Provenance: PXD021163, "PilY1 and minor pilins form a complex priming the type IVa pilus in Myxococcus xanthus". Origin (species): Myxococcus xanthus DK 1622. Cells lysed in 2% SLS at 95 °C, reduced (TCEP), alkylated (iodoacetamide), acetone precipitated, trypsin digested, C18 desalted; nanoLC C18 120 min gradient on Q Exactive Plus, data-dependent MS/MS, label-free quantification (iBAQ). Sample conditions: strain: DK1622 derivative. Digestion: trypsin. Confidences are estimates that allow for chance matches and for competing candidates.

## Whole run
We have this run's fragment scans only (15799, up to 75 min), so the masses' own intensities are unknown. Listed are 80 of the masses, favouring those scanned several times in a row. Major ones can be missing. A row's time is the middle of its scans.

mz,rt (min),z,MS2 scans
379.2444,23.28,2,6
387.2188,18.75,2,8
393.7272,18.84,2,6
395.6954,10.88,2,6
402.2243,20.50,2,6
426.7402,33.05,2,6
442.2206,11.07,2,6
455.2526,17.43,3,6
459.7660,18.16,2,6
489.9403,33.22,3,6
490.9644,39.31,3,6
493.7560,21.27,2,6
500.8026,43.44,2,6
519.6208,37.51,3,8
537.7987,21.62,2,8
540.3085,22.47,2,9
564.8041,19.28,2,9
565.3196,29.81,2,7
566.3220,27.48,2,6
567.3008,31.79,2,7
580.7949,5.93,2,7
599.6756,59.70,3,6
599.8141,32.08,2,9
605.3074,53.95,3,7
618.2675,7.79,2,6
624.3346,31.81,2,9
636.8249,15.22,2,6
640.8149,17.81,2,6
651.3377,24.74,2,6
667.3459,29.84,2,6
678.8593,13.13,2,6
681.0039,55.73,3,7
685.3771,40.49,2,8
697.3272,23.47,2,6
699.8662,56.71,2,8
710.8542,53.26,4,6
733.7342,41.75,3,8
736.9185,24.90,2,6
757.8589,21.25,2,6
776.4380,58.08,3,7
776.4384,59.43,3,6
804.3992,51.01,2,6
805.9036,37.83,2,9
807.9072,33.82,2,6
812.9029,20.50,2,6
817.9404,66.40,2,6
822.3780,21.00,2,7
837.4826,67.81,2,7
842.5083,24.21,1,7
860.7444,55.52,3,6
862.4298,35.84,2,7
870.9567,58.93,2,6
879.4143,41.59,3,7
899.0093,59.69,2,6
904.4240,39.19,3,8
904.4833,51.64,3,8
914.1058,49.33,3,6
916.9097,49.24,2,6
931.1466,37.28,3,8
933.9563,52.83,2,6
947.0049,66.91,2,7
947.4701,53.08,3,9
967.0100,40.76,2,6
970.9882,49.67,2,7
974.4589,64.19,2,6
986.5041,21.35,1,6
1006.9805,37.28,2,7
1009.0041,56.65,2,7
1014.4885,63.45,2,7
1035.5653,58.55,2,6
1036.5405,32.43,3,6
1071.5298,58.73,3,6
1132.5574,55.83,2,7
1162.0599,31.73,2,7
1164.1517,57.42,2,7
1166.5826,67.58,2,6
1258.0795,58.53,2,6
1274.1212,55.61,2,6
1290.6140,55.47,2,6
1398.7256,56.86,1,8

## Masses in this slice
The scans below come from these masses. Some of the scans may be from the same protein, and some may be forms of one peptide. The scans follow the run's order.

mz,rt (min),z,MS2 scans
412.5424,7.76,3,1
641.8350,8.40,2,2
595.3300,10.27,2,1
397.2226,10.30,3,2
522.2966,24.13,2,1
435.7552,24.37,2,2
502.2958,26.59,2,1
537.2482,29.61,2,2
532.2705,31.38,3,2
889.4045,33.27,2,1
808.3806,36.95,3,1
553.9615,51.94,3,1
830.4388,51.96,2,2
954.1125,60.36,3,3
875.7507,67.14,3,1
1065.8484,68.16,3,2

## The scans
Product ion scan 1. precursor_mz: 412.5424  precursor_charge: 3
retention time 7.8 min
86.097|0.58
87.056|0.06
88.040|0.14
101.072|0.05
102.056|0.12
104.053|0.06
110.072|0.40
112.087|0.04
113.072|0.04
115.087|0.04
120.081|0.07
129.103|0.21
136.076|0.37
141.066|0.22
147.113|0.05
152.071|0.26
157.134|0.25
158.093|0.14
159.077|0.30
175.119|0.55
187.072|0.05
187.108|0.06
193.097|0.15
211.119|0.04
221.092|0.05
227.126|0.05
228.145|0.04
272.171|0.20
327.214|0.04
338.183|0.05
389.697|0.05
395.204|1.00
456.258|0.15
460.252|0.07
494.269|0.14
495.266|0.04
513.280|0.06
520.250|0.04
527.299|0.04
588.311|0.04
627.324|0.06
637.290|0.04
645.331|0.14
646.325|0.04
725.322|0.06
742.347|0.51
Top candidate: ARVEGNDVGYR (very strong)
Source protein: Xaa-Pro aminopeptidase (pepP, Q1DAR8)
Peak identities:
87.056	imm N
88.040	imm D
102.056	imm E
112.087	imm R-NH3
136.076	imm Y
158.093	y(1)-NH3+
159.077	EG-CO internal
175.119	y(1)+
187.072	EG internal
193.097	GY-CO internal
211.119	b(2)-NH3+
221.092	GY internal
228.145	b(2)+
327.214	b(3)+
338.183	y(2)+
395.204	y(3)+
456.258	b(4)+
494.269	y(4)+
495.266	b(5)-H2O+
513.280	b(5)+
627.324	b(6)+
725.322	b(7)-NH3+
742.347	b(7)+

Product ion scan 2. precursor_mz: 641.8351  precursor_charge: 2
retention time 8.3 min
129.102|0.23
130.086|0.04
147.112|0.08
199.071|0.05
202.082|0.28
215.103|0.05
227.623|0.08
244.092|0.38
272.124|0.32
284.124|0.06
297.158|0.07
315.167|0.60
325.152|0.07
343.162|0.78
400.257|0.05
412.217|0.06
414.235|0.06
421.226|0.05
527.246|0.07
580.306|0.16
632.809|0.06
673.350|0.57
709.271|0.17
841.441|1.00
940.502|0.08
Top candidate: VDGAVPAPGEKDK (very strong)
Source protein: Xaa-Pro aminopeptidase (pepP, Q1DAR8)
Peak identities:
129.102	y(1)-H2O+
130.086	y(1)-NH3+
147.112	y(1)+
215.103	b(2)+
244.092	DGA internal
272.124	b(3)+
284.124	PGE internal
315.167	a(4)+
325.152	b(4)-H2O+
343.162	b(4)+
412.217	y(8)-H2O++
421.226	y(8)++
527.246	PGEKD internal
580.306	PAPGEK internal
673.350	y(6)+
841.441	y(8)+
940.502	y(9)+

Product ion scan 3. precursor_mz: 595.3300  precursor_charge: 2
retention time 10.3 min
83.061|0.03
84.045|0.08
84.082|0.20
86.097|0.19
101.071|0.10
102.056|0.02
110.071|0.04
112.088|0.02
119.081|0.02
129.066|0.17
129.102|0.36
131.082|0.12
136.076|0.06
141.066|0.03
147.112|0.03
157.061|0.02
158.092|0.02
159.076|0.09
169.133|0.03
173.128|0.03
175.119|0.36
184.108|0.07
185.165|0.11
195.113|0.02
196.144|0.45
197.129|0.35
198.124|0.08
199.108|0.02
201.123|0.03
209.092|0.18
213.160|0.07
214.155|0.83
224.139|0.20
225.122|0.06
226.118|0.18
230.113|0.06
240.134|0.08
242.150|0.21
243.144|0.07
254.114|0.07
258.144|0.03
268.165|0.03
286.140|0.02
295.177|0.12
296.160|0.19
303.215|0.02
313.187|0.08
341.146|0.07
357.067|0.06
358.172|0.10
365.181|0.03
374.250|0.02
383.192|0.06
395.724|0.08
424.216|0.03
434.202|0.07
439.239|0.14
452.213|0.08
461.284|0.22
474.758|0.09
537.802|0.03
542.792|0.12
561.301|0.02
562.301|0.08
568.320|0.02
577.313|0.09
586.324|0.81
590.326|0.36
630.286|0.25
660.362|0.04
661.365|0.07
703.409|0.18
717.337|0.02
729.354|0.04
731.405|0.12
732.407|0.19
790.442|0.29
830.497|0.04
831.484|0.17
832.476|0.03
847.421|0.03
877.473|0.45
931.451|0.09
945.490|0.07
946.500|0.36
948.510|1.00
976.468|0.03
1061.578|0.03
Top candidate: QIASSIESAKR (very strong)
Source protein: ATP synthase subunit b (atpF, Q1DF98)
Peak identities:
84.045	imm E-H2O
84.082	imm K-NH3
86.097	imm L/I
101.071	a(1)+
102.056	imm E
112.088	imm R-NH3
131.082	AS-CO internal
141.066	AS-H2O internal
158.092	y(1)-NH3+
159.076	AS internal
173.128	SI-CO internal
175.119	y(1)+
201.123	SI internal
214.155	a(2)+
224.139	b(2)-H2O+
225.122	b(2)-NH3+
242.150	b(2)+
295.177	b(3)-H2O+
296.160	b(3)-NH3+
303.215	y(2)+
313.187	b(3)+
374.250	y(3)+
383.192	b(4)-NH3+
395.724	y(7)++
439.239	y(8)++
461.284	y(4)+
474.758	y(9)++
586.324	p-H2O++
590.326	y(5)+
703.409	y(6)+
790.442	y(7)+
877.473	y(8)+
948.510	y(9)+

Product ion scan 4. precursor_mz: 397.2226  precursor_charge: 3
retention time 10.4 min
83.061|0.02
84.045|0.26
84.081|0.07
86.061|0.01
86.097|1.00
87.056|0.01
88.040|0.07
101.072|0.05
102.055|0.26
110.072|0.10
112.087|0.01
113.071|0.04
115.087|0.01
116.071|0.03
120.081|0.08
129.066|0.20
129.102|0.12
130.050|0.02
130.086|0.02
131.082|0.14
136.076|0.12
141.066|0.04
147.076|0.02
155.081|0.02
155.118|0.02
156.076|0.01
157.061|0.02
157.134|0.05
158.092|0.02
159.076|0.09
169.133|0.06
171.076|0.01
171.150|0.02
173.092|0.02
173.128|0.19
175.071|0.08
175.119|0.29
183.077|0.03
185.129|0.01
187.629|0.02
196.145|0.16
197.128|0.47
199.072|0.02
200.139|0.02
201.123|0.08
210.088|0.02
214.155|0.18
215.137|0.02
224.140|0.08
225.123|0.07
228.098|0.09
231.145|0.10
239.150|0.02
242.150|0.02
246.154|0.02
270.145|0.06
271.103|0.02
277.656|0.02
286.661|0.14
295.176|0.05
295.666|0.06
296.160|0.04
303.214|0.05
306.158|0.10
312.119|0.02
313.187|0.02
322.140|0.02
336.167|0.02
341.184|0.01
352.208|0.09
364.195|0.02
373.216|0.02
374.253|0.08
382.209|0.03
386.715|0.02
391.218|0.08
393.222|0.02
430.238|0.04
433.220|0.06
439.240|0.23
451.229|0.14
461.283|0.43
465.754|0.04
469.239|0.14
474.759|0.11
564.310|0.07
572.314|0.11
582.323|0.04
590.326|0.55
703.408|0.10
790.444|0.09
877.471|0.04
The same neutral mass as scan 3, in a different charge state and at about the same time. The peaks in common include scan 3's y(3)+, y(4)+, y(5)+, y(6)+, y(7)+, y(8)+, y(8)++ and y(9)++.
Top candidate: QIASSIESAKR (very strong)
Source protein: ATP synthase subunit b (atpF, Q1DF98)
Peak identities:
84.045	imm E-H2O
84.081	imm K-NH3
86.097	imm L/I
101.072	a(1)+
102.055	imm E
112.087	imm R-NH3
131.082	AS-CO internal
141.066	AS-H2O internal
147.076	SS-CO internal
157.061	SS-H2O internal
157.134	IA-CO internal
158.092	y(1)-NH3+
159.076	AS internal
173.128	SI-CO internal
175.071	SS internal
175.119	y(1)+
185.129	IA internal
187.629	y(3)++
200.139	AK internal
201.123	SI internal
214.155	a(2)+
224.140	b(2)-H2O+
225.123	b(2)-NH3+
231.145	y(4)++
242.150	b(2)+
286.661	y(5)-H2O++
295.176	b(3)-H2O+
295.666	y(5)++
296.160	b(3)-NH3+
303.214	y(2)+
313.187	b(3)+
352.208	y(6)++
374.253	y(3)+
382.209	b(4)-H2O+
386.715	y(7)-H2O++
391.218	p-H2O+++
430.238	y(8)-H2O++
439.240	y(8)++
461.283	y(4)+
465.754	y(9)-H2O++
469.239	b(5)-H2O+
474.759	y(9)++
572.314	y(5)-H2O+
582.323	b(6)-H2O+
590.326	y(5)+
703.408	y(6)+
790.444	y(7)+
877.471	y(8)+

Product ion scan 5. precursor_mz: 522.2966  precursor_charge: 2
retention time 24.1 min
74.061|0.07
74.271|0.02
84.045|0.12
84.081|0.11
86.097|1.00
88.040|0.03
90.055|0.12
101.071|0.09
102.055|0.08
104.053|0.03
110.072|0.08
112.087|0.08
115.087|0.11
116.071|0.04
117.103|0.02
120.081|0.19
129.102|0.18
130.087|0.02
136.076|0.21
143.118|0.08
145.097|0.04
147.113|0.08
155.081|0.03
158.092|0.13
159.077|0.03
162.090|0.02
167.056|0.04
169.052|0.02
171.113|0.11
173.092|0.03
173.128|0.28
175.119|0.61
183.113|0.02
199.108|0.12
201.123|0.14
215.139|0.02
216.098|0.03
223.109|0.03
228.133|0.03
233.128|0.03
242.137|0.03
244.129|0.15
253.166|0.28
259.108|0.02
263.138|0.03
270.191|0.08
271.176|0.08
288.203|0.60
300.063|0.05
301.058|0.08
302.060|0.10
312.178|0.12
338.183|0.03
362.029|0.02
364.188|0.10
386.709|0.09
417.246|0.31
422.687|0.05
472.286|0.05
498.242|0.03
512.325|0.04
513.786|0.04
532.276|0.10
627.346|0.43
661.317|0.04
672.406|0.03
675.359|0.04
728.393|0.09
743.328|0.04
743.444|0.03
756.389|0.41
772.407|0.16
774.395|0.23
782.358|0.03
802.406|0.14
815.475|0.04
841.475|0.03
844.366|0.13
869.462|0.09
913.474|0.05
Top candidate: IRLEDELR (very strong)
Source protein: Uncharacterized protein (MXAN_1051, Q1DDG1)
Peak identities:
84.045	imm E-H2O
86.097	imm L/I
88.040	imm D
102.055	imm E
112.087	imm R-NH3
158.092	y(1)-NH3+
175.119	y(1)+
253.166	b(2)-NH3+
270.191	b(2)+
271.176	y(2)-NH3+
288.203	y(2)+
417.246	y(3)+
512.325	b(4)+
513.786	p-NH3++
532.276	y(4)+
627.346	b(5)+
661.317	y(5)+
728.393	a(6)+
756.389	b(6)+
774.395	y(6)+
841.475	a(7)+
869.462	b(7)+
913.474	y(7)-NH3+

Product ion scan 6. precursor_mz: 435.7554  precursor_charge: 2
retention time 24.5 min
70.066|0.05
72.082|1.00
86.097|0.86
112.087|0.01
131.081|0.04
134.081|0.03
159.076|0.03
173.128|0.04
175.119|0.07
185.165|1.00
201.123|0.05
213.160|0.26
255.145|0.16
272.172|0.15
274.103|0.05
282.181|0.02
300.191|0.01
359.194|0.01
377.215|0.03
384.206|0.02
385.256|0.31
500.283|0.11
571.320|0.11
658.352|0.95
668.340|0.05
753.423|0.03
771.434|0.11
Top candidate: VLSADIPR (very strong)
Source protein: Xaa-Pro aminopeptidase (pepP, Q1DAR8)
Peak identities:
70.066	imm P
72.082	imm V
86.097	imm L/I
112.087	imm R-NH3
131.081	SA-CO internal
159.076	SA internal
173.128	LS-CO internal
175.119	y(1)+
185.165	a(2)+
201.123	LS internal
213.160	b(2)+
255.145	y(2)-NH3+
272.172	y(2)+
274.103	SAD internal
282.181	b(3)-H2O+
300.191	b(3)+
377.215	y(7)-H2O++
385.256	y(3)+
500.283	y(4)+
571.320	y(5)+
658.352	y(6)+
753.423	y(7)-H2O+
771.434	y(7)+

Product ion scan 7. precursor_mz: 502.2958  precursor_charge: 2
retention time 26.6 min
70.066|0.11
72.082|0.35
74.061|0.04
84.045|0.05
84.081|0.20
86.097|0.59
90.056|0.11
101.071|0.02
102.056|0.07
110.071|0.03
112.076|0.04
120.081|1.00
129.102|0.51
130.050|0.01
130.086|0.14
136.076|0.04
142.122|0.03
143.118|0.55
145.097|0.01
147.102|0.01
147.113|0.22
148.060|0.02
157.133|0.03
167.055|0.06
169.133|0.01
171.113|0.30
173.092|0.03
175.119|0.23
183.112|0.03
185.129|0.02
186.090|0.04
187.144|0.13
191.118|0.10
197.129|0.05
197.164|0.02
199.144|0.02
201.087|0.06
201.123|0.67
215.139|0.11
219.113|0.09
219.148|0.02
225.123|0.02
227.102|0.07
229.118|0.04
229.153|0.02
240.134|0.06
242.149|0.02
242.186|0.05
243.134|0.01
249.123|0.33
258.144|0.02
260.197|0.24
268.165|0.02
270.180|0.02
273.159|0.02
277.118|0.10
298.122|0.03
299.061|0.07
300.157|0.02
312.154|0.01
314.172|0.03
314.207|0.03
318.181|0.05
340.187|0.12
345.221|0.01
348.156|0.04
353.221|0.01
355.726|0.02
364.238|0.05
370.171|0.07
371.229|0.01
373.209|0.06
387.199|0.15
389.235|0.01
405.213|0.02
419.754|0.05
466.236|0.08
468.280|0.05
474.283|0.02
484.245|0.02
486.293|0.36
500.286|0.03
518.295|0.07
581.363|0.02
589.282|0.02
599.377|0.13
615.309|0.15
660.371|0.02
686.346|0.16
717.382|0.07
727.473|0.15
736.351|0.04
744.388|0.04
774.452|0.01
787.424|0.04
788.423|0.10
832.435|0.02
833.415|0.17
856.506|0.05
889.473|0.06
Top candidate: FEKLPELK (very strong)
Source protein: Cytochrome c family protein (MXAN_6082, Q1CZF6)
Peak identities:
70.066	imm P
84.045	imm E-H2O
84.081	imm K-NH3
86.097	imm L/I
102.056	imm E
120.081	imm F
129.102	y(1)-H2O+
130.086	y(1)-NH3+
147.113	y(1)+
242.186	y(2)-H2O+
249.123	a(2)+
260.197	y(2)+
277.118	b(2)+
340.187	LPE internal
355.726	y(6)-NH3++
364.238	y(6)++
371.229	y(3)-H2O+
387.199	b(3)-H2O+
389.235	y(3)+
405.213	b(3)+
419.754	y(7)-H2O++
468.280	y(4)-H2O+
486.293	y(4)+
500.286	b(4)-H2O+
518.295	b(4)+
581.363	y(5)-H2O+
599.377	y(5)+
727.473	y(6)+
744.388	b(6)+
856.506	y(7)+
Likely interfering peptide: GIVFSEPEK (2+, m/z 503.27): b(2)+ 171.113, b(3)+ 270.180, y(3)+ 373.209, y(5)+ 589.282, y(6)+ 736.351

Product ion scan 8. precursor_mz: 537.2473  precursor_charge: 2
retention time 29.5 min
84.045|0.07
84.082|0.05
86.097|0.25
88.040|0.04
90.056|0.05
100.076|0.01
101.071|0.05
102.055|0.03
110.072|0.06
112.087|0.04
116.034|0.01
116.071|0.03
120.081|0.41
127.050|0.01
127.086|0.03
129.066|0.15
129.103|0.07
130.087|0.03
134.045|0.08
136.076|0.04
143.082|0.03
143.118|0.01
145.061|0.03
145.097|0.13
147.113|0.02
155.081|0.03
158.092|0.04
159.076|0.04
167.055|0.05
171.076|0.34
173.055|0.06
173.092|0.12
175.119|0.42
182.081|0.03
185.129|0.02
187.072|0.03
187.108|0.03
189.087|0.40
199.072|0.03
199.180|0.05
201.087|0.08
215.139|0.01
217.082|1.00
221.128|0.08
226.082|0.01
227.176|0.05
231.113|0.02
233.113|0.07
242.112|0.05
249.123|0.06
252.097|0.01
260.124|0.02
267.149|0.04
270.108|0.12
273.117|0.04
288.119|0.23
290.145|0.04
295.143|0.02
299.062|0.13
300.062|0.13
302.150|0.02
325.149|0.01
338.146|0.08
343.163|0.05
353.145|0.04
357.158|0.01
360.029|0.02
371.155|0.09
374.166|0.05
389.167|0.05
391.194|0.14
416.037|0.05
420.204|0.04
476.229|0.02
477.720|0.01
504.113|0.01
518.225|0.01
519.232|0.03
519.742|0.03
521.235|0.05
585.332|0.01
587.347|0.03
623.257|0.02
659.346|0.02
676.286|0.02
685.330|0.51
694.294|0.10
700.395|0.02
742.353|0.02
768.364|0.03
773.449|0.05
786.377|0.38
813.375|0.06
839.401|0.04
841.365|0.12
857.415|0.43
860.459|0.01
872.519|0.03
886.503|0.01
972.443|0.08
Top candidate: TDATFFTDR (very strong)
Source protein: Xaa-Pro aminopeptidase (pepP, Q1DAR8)
Peak identities:
88.040	imm D
112.087	imm R-NH3
120.081	imm F
145.097	AT-CO internal
155.081	AT-H2O internal
158.092	y(1)-NH3+
159.076	DA-CO internal
173.092	AT internal
175.119	y(1)+
187.072	DA internal
189.087	a(2)+
199.072	b(2)-H2O+
217.082	b(2)+
221.128	TF-CO internal
231.113	TF-H2O internal
249.123	TF internal
260.124	a(3)+
267.149	FF-CO internal
270.108	b(3)-H2O+
273.117	y(2)-NH3+
288.119	b(3)+
290.145	y(2)+
295.143	FF internal
371.155	b(4)-H2O+
374.166	y(3)-NH3+
389.167	b(4)+
391.194	y(3)+
420.204	y(7)-H2O++
477.720	y(8)-H2O++
518.225	b(5)-H2O+
521.235	y(4)-NH3+
685.330	y(5)+
768.364	y(6)-H2O+
786.377	y(6)+
839.401	y(7)-H2O+
857.415	y(7)+
972.443	y(8)+

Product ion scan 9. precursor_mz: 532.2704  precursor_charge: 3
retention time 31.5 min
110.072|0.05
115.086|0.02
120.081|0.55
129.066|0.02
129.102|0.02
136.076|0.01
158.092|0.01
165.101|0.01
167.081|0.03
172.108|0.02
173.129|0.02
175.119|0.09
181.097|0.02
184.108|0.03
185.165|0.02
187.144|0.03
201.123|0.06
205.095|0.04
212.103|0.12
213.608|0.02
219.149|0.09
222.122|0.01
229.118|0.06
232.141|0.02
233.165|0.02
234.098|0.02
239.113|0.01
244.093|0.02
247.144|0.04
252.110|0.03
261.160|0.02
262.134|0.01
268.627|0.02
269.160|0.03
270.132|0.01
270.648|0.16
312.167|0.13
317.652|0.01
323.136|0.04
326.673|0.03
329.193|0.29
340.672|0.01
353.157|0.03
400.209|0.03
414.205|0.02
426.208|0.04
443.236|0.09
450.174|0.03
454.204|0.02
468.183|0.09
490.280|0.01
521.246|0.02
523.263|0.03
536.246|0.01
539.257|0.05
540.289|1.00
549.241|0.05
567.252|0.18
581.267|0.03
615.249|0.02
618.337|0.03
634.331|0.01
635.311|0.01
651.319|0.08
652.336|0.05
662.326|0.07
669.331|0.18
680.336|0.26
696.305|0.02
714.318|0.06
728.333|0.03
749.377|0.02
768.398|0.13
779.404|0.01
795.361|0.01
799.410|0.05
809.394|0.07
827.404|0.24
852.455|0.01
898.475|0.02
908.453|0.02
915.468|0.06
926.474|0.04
Top candidate: GGHTDVLFVEPNPGR (very strong)
Source protein: Xaa-Pro aminopeptidase (pepP, Q1DAR8)
Peak identities:
110.072	imm H
120.081	imm F
158.092	y(1)-NH3+
165.101	y(3)++
175.119	y(1)+
184.108	PN-CO internal
201.123	VE-CO internal
212.103	PN internal
213.608	y(4)-NH3++
219.149	FV-CO internal
222.122	y(4)++
229.118	VE internal
232.141	y(2)+
233.165	LF-CO internal
234.098	b(3)-H2O+
239.113	HT internal
247.144	FV internal
252.110	b(3)+
261.160	LF internal
262.134	y(5)-NH3++
270.648	y(5)++
312.167	y(3)-NH3+
329.193	y(3)+
340.672	b(7)++
353.157	b(4)+
414.205	b(8)++
426.208	y(4)-NH3+
443.236	y(4)+
450.174	b(5)-H2O+
468.183	b(5)+
523.263	y(5)-NH3+
539.257	a(6)+
540.289	y(5)+
549.241	b(6)-H2O+
567.252	b(6)+
651.319	y(6)-H2O+
662.326	b(7)-H2O+
669.331	y(6)+
680.336	b(7)+
768.398	y(7)+
799.410	a(8)+
809.394	b(8)-H2O+
827.404	b(8)+
898.475	a(9)+
915.468	y(8)+
926.474	b(9)+

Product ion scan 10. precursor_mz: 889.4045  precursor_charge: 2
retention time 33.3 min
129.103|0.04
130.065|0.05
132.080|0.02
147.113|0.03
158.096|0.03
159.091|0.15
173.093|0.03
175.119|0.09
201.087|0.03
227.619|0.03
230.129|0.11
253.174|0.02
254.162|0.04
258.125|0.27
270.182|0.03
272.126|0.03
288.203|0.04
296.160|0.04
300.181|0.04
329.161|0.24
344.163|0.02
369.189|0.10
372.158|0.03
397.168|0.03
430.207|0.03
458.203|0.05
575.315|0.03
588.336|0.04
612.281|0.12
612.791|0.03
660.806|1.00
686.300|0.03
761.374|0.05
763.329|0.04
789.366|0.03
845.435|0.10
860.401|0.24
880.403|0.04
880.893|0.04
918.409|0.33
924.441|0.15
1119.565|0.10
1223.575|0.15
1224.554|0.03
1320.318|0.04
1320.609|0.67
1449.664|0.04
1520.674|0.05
Top candidate: WAAEPPSDYGESAELR (very strong)
Source protein: Transcriptional regulator (MXAN_6103, Q1CZD5)
Peak identities:
159.091	imm W
173.093	AE-CO internal
175.119	y(1)+
201.087	AE internal
230.129	a(2)+
258.125	b(2)+
272.126	AAE internal
288.203	y(2)+
329.161	b(3)+
430.207	a(4)+
458.203	b(4)+
575.315	y(5)+
612.281	y(11)++
660.806	y(12)++
761.374	y(7)+
880.403	p-H2O++
880.893	p-NH3++
924.441	y(8)+
1320.609	y(12)+
1520.674	y(14)+

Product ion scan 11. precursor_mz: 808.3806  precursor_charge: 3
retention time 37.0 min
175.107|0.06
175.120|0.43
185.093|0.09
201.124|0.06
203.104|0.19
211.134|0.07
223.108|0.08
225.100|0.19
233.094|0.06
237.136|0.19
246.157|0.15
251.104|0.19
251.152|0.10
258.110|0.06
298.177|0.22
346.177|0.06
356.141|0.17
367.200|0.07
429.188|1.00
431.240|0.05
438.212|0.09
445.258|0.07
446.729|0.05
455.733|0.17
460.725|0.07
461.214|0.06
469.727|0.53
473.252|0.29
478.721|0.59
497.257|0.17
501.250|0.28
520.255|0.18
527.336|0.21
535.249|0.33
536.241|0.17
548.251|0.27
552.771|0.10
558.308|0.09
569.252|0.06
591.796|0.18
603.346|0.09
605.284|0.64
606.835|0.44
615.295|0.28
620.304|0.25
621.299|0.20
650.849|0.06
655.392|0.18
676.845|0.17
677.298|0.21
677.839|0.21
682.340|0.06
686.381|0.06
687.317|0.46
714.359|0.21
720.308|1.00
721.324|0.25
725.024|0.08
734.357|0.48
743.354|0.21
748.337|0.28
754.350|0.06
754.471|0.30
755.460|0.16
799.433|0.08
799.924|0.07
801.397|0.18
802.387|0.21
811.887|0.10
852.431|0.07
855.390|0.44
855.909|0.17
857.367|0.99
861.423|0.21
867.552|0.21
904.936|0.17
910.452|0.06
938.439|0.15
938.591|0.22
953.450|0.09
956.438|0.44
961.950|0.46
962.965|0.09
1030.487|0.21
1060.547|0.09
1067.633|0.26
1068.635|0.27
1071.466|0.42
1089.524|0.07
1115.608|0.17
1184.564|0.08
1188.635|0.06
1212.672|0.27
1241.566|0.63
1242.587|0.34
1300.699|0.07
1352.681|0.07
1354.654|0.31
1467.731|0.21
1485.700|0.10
Top candidate: YSLHNVSHMLGLDVHDC(+57.02)AQAR (very strong)
Source protein: Xaa-Pro aminopeptidase (pepP, Q1DAR8)
Peak identities:
175.120	y(1)+
201.124	SL internal
223.108	a(2)+
225.100	SH internal
233.094	b(2)-H2O+
237.136	VH internal
246.157	y(2)+
251.104	b(2)+
251.152	LH internal
346.177	b(3)-H2O+
356.141	SHM internal
429.188	y(7)++
438.212	HNVS internal
445.258	y(4)+
460.725	b(8)-H2O++
461.214	b(8)-NH3++
469.727	b(8)++
473.252	a(4)+
478.721	y(8)++
501.250	b(4)+
535.249	b(9)++
536.241	y(9)++
591.796	b(10)++
605.284	y(5)+
615.295	b(5)+
620.304	b(11)++
621.299	y(11)++
676.845	b(12)++
677.839	y(12)++
714.359	b(6)+
720.308	y(6)+
725.024	y(19)+++
734.357	b(13)++
743.354	y(13)++
801.397	b(7)+
802.387	p-H2O+++
811.887	y(14)++
852.431	b(15)++
855.390	y(15)++
857.367	y(7)+
904.936	y(16)++
910.452	a(8)+
938.439	b(8)+
953.450	y(17)-NH3++
956.438	y(8)+
961.950	y(17)++
1030.487	y(18)++
1071.466	y(9)+
1184.564	y(10)+
1241.566	y(11)+
1352.681	b(12)+
1354.654	y(12)+
1467.731	b(13)+
1485.700	y(13)+

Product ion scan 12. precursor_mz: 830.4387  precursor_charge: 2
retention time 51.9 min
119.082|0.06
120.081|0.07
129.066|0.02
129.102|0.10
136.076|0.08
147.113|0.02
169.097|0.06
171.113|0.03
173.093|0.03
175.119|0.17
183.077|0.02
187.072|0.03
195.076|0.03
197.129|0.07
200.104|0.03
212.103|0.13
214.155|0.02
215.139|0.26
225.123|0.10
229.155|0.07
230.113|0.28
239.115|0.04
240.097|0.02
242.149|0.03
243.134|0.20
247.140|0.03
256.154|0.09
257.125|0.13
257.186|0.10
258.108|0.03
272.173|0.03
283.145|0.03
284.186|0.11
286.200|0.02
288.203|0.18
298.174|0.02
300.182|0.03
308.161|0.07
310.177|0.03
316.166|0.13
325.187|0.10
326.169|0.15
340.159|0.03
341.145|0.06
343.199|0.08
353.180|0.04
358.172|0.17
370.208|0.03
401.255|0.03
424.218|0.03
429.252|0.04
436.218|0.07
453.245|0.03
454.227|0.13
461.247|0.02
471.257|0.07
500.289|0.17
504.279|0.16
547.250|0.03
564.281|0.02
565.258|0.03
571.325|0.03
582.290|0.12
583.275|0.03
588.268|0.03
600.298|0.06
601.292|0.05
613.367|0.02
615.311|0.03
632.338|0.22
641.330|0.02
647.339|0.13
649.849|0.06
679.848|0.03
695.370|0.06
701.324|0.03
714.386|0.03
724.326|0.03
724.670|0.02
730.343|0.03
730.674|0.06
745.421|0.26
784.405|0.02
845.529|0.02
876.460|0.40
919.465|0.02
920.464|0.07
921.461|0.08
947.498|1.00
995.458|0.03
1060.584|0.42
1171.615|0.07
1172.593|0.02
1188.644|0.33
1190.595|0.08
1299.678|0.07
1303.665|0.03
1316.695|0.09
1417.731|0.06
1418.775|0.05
Top candidate: ELTQQIAMLQSEIR (very strong)
Source protein: Uncharacterized protein (MXAN_1051, Q1DDG1)
Peak identities:
175.119	y(1)+
212.103	TQ-H2O internal
214.155	QI-CO internal
215.139	a(2)+
225.123	b(2)-H2O+
230.113	TQ internal
242.149	QI internal
243.134	b(2)+
257.125	QQ internal
288.203	y(2)+
316.166	IAM internal
325.187	LTQ-H2O internal
326.169	b(3)-H2O+
340.159	TQQ-H2O internal
343.199	LTQ internal
358.172	TQQ internal
370.208	QQI internal
429.252	IAML internal
454.227	b(4)-H2O+
471.257	LTQQ internal
504.279	y(4)+
582.290	b(5)-H2O+
583.275	b(5)-NH3+
600.298	b(5)+
615.311	y(5)-NH3+
632.338	y(5)+
649.849	y(11)-H2O++
695.370	b(6)-H2O+
745.421	y(6)+
876.460	y(7)+
947.498	y(8)+
1060.584	y(9)+
1171.615	y(10)-NH3+
1188.644	y(10)+
1299.678	y(11)-NH3+
1316.695	y(11)+
1417.731	y(12)+

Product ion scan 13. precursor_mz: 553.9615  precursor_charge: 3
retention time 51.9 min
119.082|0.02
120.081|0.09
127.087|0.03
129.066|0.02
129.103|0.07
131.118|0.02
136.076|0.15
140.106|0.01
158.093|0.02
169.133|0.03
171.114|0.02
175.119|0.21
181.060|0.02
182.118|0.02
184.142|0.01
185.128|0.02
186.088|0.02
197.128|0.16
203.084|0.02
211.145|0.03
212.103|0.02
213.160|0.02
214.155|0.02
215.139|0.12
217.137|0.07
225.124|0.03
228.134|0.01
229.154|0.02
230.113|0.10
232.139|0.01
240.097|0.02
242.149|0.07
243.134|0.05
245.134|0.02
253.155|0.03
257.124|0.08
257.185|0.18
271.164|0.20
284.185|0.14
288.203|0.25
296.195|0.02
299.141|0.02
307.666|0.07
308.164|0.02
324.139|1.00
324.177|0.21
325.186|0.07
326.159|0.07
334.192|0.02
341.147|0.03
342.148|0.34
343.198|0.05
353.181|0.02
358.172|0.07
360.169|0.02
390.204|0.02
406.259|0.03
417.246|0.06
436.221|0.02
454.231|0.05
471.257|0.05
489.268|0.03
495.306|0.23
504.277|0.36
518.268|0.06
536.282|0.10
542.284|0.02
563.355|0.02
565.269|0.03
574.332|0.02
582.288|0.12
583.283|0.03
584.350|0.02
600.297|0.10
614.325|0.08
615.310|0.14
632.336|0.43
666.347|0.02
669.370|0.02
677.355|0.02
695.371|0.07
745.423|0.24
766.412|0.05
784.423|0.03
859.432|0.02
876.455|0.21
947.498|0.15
The same neutral mass as scan 12, in a different charge state and at about the same time. Shared peaks include that scan's b(5)+, y(1)+, y(2)+, y(4)+, y(5)+, y(6)+, y(7)+ and y(8)+.
Top candidate: ELTQQIAMLQSEIR (very strong)
Source protein: Uncharacterized protein (MXAN_1051, Q1DDG1)
Peak identities:
158.093	y(1)-NH3+
175.119	y(1)+
215.139	a(2)+
225.124	b(2)-H2O+
243.134	b(2)+
288.203	y(2)+
307.666	y(5)-H2O++
325.186	LTQ-H2O internal
343.198	LTQ internal
358.172	TQQ internal
417.246	y(3)+
454.231	b(4)-H2O+
471.257	LTQQ internal
504.277	y(4)+
582.288	b(5)-H2O+
600.297	b(5)+
614.325	y(5)-H2O+
615.310	y(5)-NH3+
632.336	y(5)+
695.371	b(6)-H2O+
745.423	y(6)+
766.412	b(7)-H2O+
784.423	b(7)+
859.432	y(7)-NH3+
876.455	y(7)+
947.498	y(8)+

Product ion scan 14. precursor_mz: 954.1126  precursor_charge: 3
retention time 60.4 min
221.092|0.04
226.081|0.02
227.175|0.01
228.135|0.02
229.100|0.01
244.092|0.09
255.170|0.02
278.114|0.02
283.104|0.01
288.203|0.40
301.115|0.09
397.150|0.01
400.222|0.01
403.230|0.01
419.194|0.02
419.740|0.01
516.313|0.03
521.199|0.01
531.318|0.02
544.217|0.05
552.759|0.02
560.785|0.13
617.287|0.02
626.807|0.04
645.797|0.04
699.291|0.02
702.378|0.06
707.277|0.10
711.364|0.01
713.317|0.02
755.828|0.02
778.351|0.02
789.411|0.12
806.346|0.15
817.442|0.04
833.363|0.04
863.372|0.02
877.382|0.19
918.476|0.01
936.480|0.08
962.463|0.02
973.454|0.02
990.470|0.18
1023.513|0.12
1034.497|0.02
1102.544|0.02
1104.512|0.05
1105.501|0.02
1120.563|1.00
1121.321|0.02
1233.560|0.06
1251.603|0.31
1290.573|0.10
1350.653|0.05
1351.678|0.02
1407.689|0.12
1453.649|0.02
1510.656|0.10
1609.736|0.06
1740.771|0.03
Top candidate: SDGHFYVAINEGYGVMPSFSGELDLR (very strong)
Source protein: Cytochrome c family protein (MXAN_6082, Q1CZF6)
Peak identities:
221.092	GY internal
226.081	NE-H2O internal
228.135	IN internal
229.100	MP internal
244.092	NE internal
278.114	GYG internal
283.104	NEG-H2O internal
288.203	y(2)+
301.115	NEG internal
397.150	b(4)+
403.230	y(3)+
419.194	PSFS internal
516.313	y(4)+
544.217	b(5)+
552.759	b(10)++
560.785	y(10)++
617.287	b(11)++
645.797	b(12)++
702.378	y(6)+
707.277	b(6)+
755.828	b(14)++
778.351	a(7)+
789.411	y(7)+
806.346	b(7)+
877.382	b(8)+
918.476	y(8)-H2O+
936.480	y(8)+
990.470	b(9)+
1023.513	y(9)+
1102.544	y(10)-H2O+
1104.512	b(10)+
1120.563	y(10)+
1233.560	b(11)+
1251.603	y(11)+
1290.573	b(12)+
1350.653	y(12)+
1407.689	y(13)+
1453.649	b(13)+
1510.656	b(14)+
1609.736	b(15)+
1740.771	b(16)+

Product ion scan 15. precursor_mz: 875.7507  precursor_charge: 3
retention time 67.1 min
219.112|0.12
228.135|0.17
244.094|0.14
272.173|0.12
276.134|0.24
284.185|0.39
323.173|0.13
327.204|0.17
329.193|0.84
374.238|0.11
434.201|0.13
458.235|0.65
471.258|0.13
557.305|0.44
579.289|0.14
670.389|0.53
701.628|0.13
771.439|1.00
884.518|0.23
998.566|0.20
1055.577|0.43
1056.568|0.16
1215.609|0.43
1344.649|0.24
Top candidate: ASFQSWQDIFAEC(+57.02)GNLTLVEGPR (very strong)
Source protein: Peptidase M10 metallopeptidase domain-containing protein (MXAN_2677, Q1D8X9)
Peak identities:
219.112	FA internal
228.135	NL internal
244.094	QD internal
272.173	y(2)+
276.134	FQ internal
329.193	y(3)+
434.201	b(4)+
458.235	y(4)+
557.305	y(5)+
670.389	y(6)+
771.439	y(7)+
884.518	y(8)+
998.566	y(9)+
1055.577	y(10)+
1215.609	y(11)+
1344.649	y(12)+

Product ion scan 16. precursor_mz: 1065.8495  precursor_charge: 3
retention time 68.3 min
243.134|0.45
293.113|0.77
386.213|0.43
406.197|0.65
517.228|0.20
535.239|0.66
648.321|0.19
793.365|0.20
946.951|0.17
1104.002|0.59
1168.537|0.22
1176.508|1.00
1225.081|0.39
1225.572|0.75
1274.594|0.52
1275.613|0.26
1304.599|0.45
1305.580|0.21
Top candidate: EIYELVLEAQDAAFAEVKPGNDFMEPNR (strong)
Source protein: Xaa-Pro aminopeptidase (pepP, Q1DAR8)
Peak identities:
243.134	b(2)+
293.113	YE internal
386.213	y(3)+
406.197	b(3)+
517.228	b(4)-H2O+
535.239	b(4)+
648.321	b(5)+
793.365	y(6)+
946.951	y(17)++
1104.002	y(20)++
1168.537	y(21)++
1176.508	y(10)+
1225.081	y(22)++
1274.594	y(23)++
1275.613	b(23)++
1304.599	y(11)+

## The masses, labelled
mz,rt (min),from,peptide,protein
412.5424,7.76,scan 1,ARVEGNDVGYR,pepP
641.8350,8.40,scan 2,VDGAVPAPGEKDK,pepP
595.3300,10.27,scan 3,QIASSIESAKR,atpF
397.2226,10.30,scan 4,QIASSIESAKR,atpF
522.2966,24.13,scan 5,IRLEDELR,Uncharacterized protein (Q1DDG1)
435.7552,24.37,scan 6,VLSADIPR,pepP
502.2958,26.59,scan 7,FEKLPELK,Cytochrome c family protein (Q1CZF6)
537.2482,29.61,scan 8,TDATFFTDR,pepP
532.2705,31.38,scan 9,GGHTDVLFVEPNPGR,pepP
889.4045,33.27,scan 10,WAAEPPSDYGESAELR,Transcriptional regulator (Q1CZD5)
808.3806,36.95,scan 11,YSLHNVSHMLGLDVHDC(+57.02)AQAR,pepP
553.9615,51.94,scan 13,ELTQQIAMLQSEIR,Uncharacterized protein (Q1DDG1)
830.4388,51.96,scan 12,ELTQQIAMLQSEIR,Uncharacterized protein (Q1DDG1)
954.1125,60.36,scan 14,SDGHFYVAINEGYGVMPSFSGELDLR,Cytochrome c family protein (Q1CZF6)
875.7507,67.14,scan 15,ASFQSWQDIFAEC(+57.02)GNLTLVEGPR,Peptidase M10 metallopeptidase domain-containing protein (Q1D8X9)
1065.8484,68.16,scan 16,EIYELVLEAQDAAFAEVKPGNDFMEPNR,pepP

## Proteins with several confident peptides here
- Scans 1, 2, 6, 8, 9, 11 and 16: 7 peptides of Xaa-Pro aminopeptidase (pepP, Q1DAR8). These scans cover residues 134-157, 213-225, 281-291, 350-377, 410-430 and 484-491 of its 516 residues.
- Scans 5, 12 and 13: 2 peptides of Uncharacterized protein (MXAN_1051, Q1DDG1). These scans cover residues 65-78 and 168-175 of its 205 residues.
- Scans 7 and 14: 2 peptides of Cytochrome c family protein (MXAN_6082, Q1CZF6). These scans cover residues 60-67 and 141-166 of its 197 residues.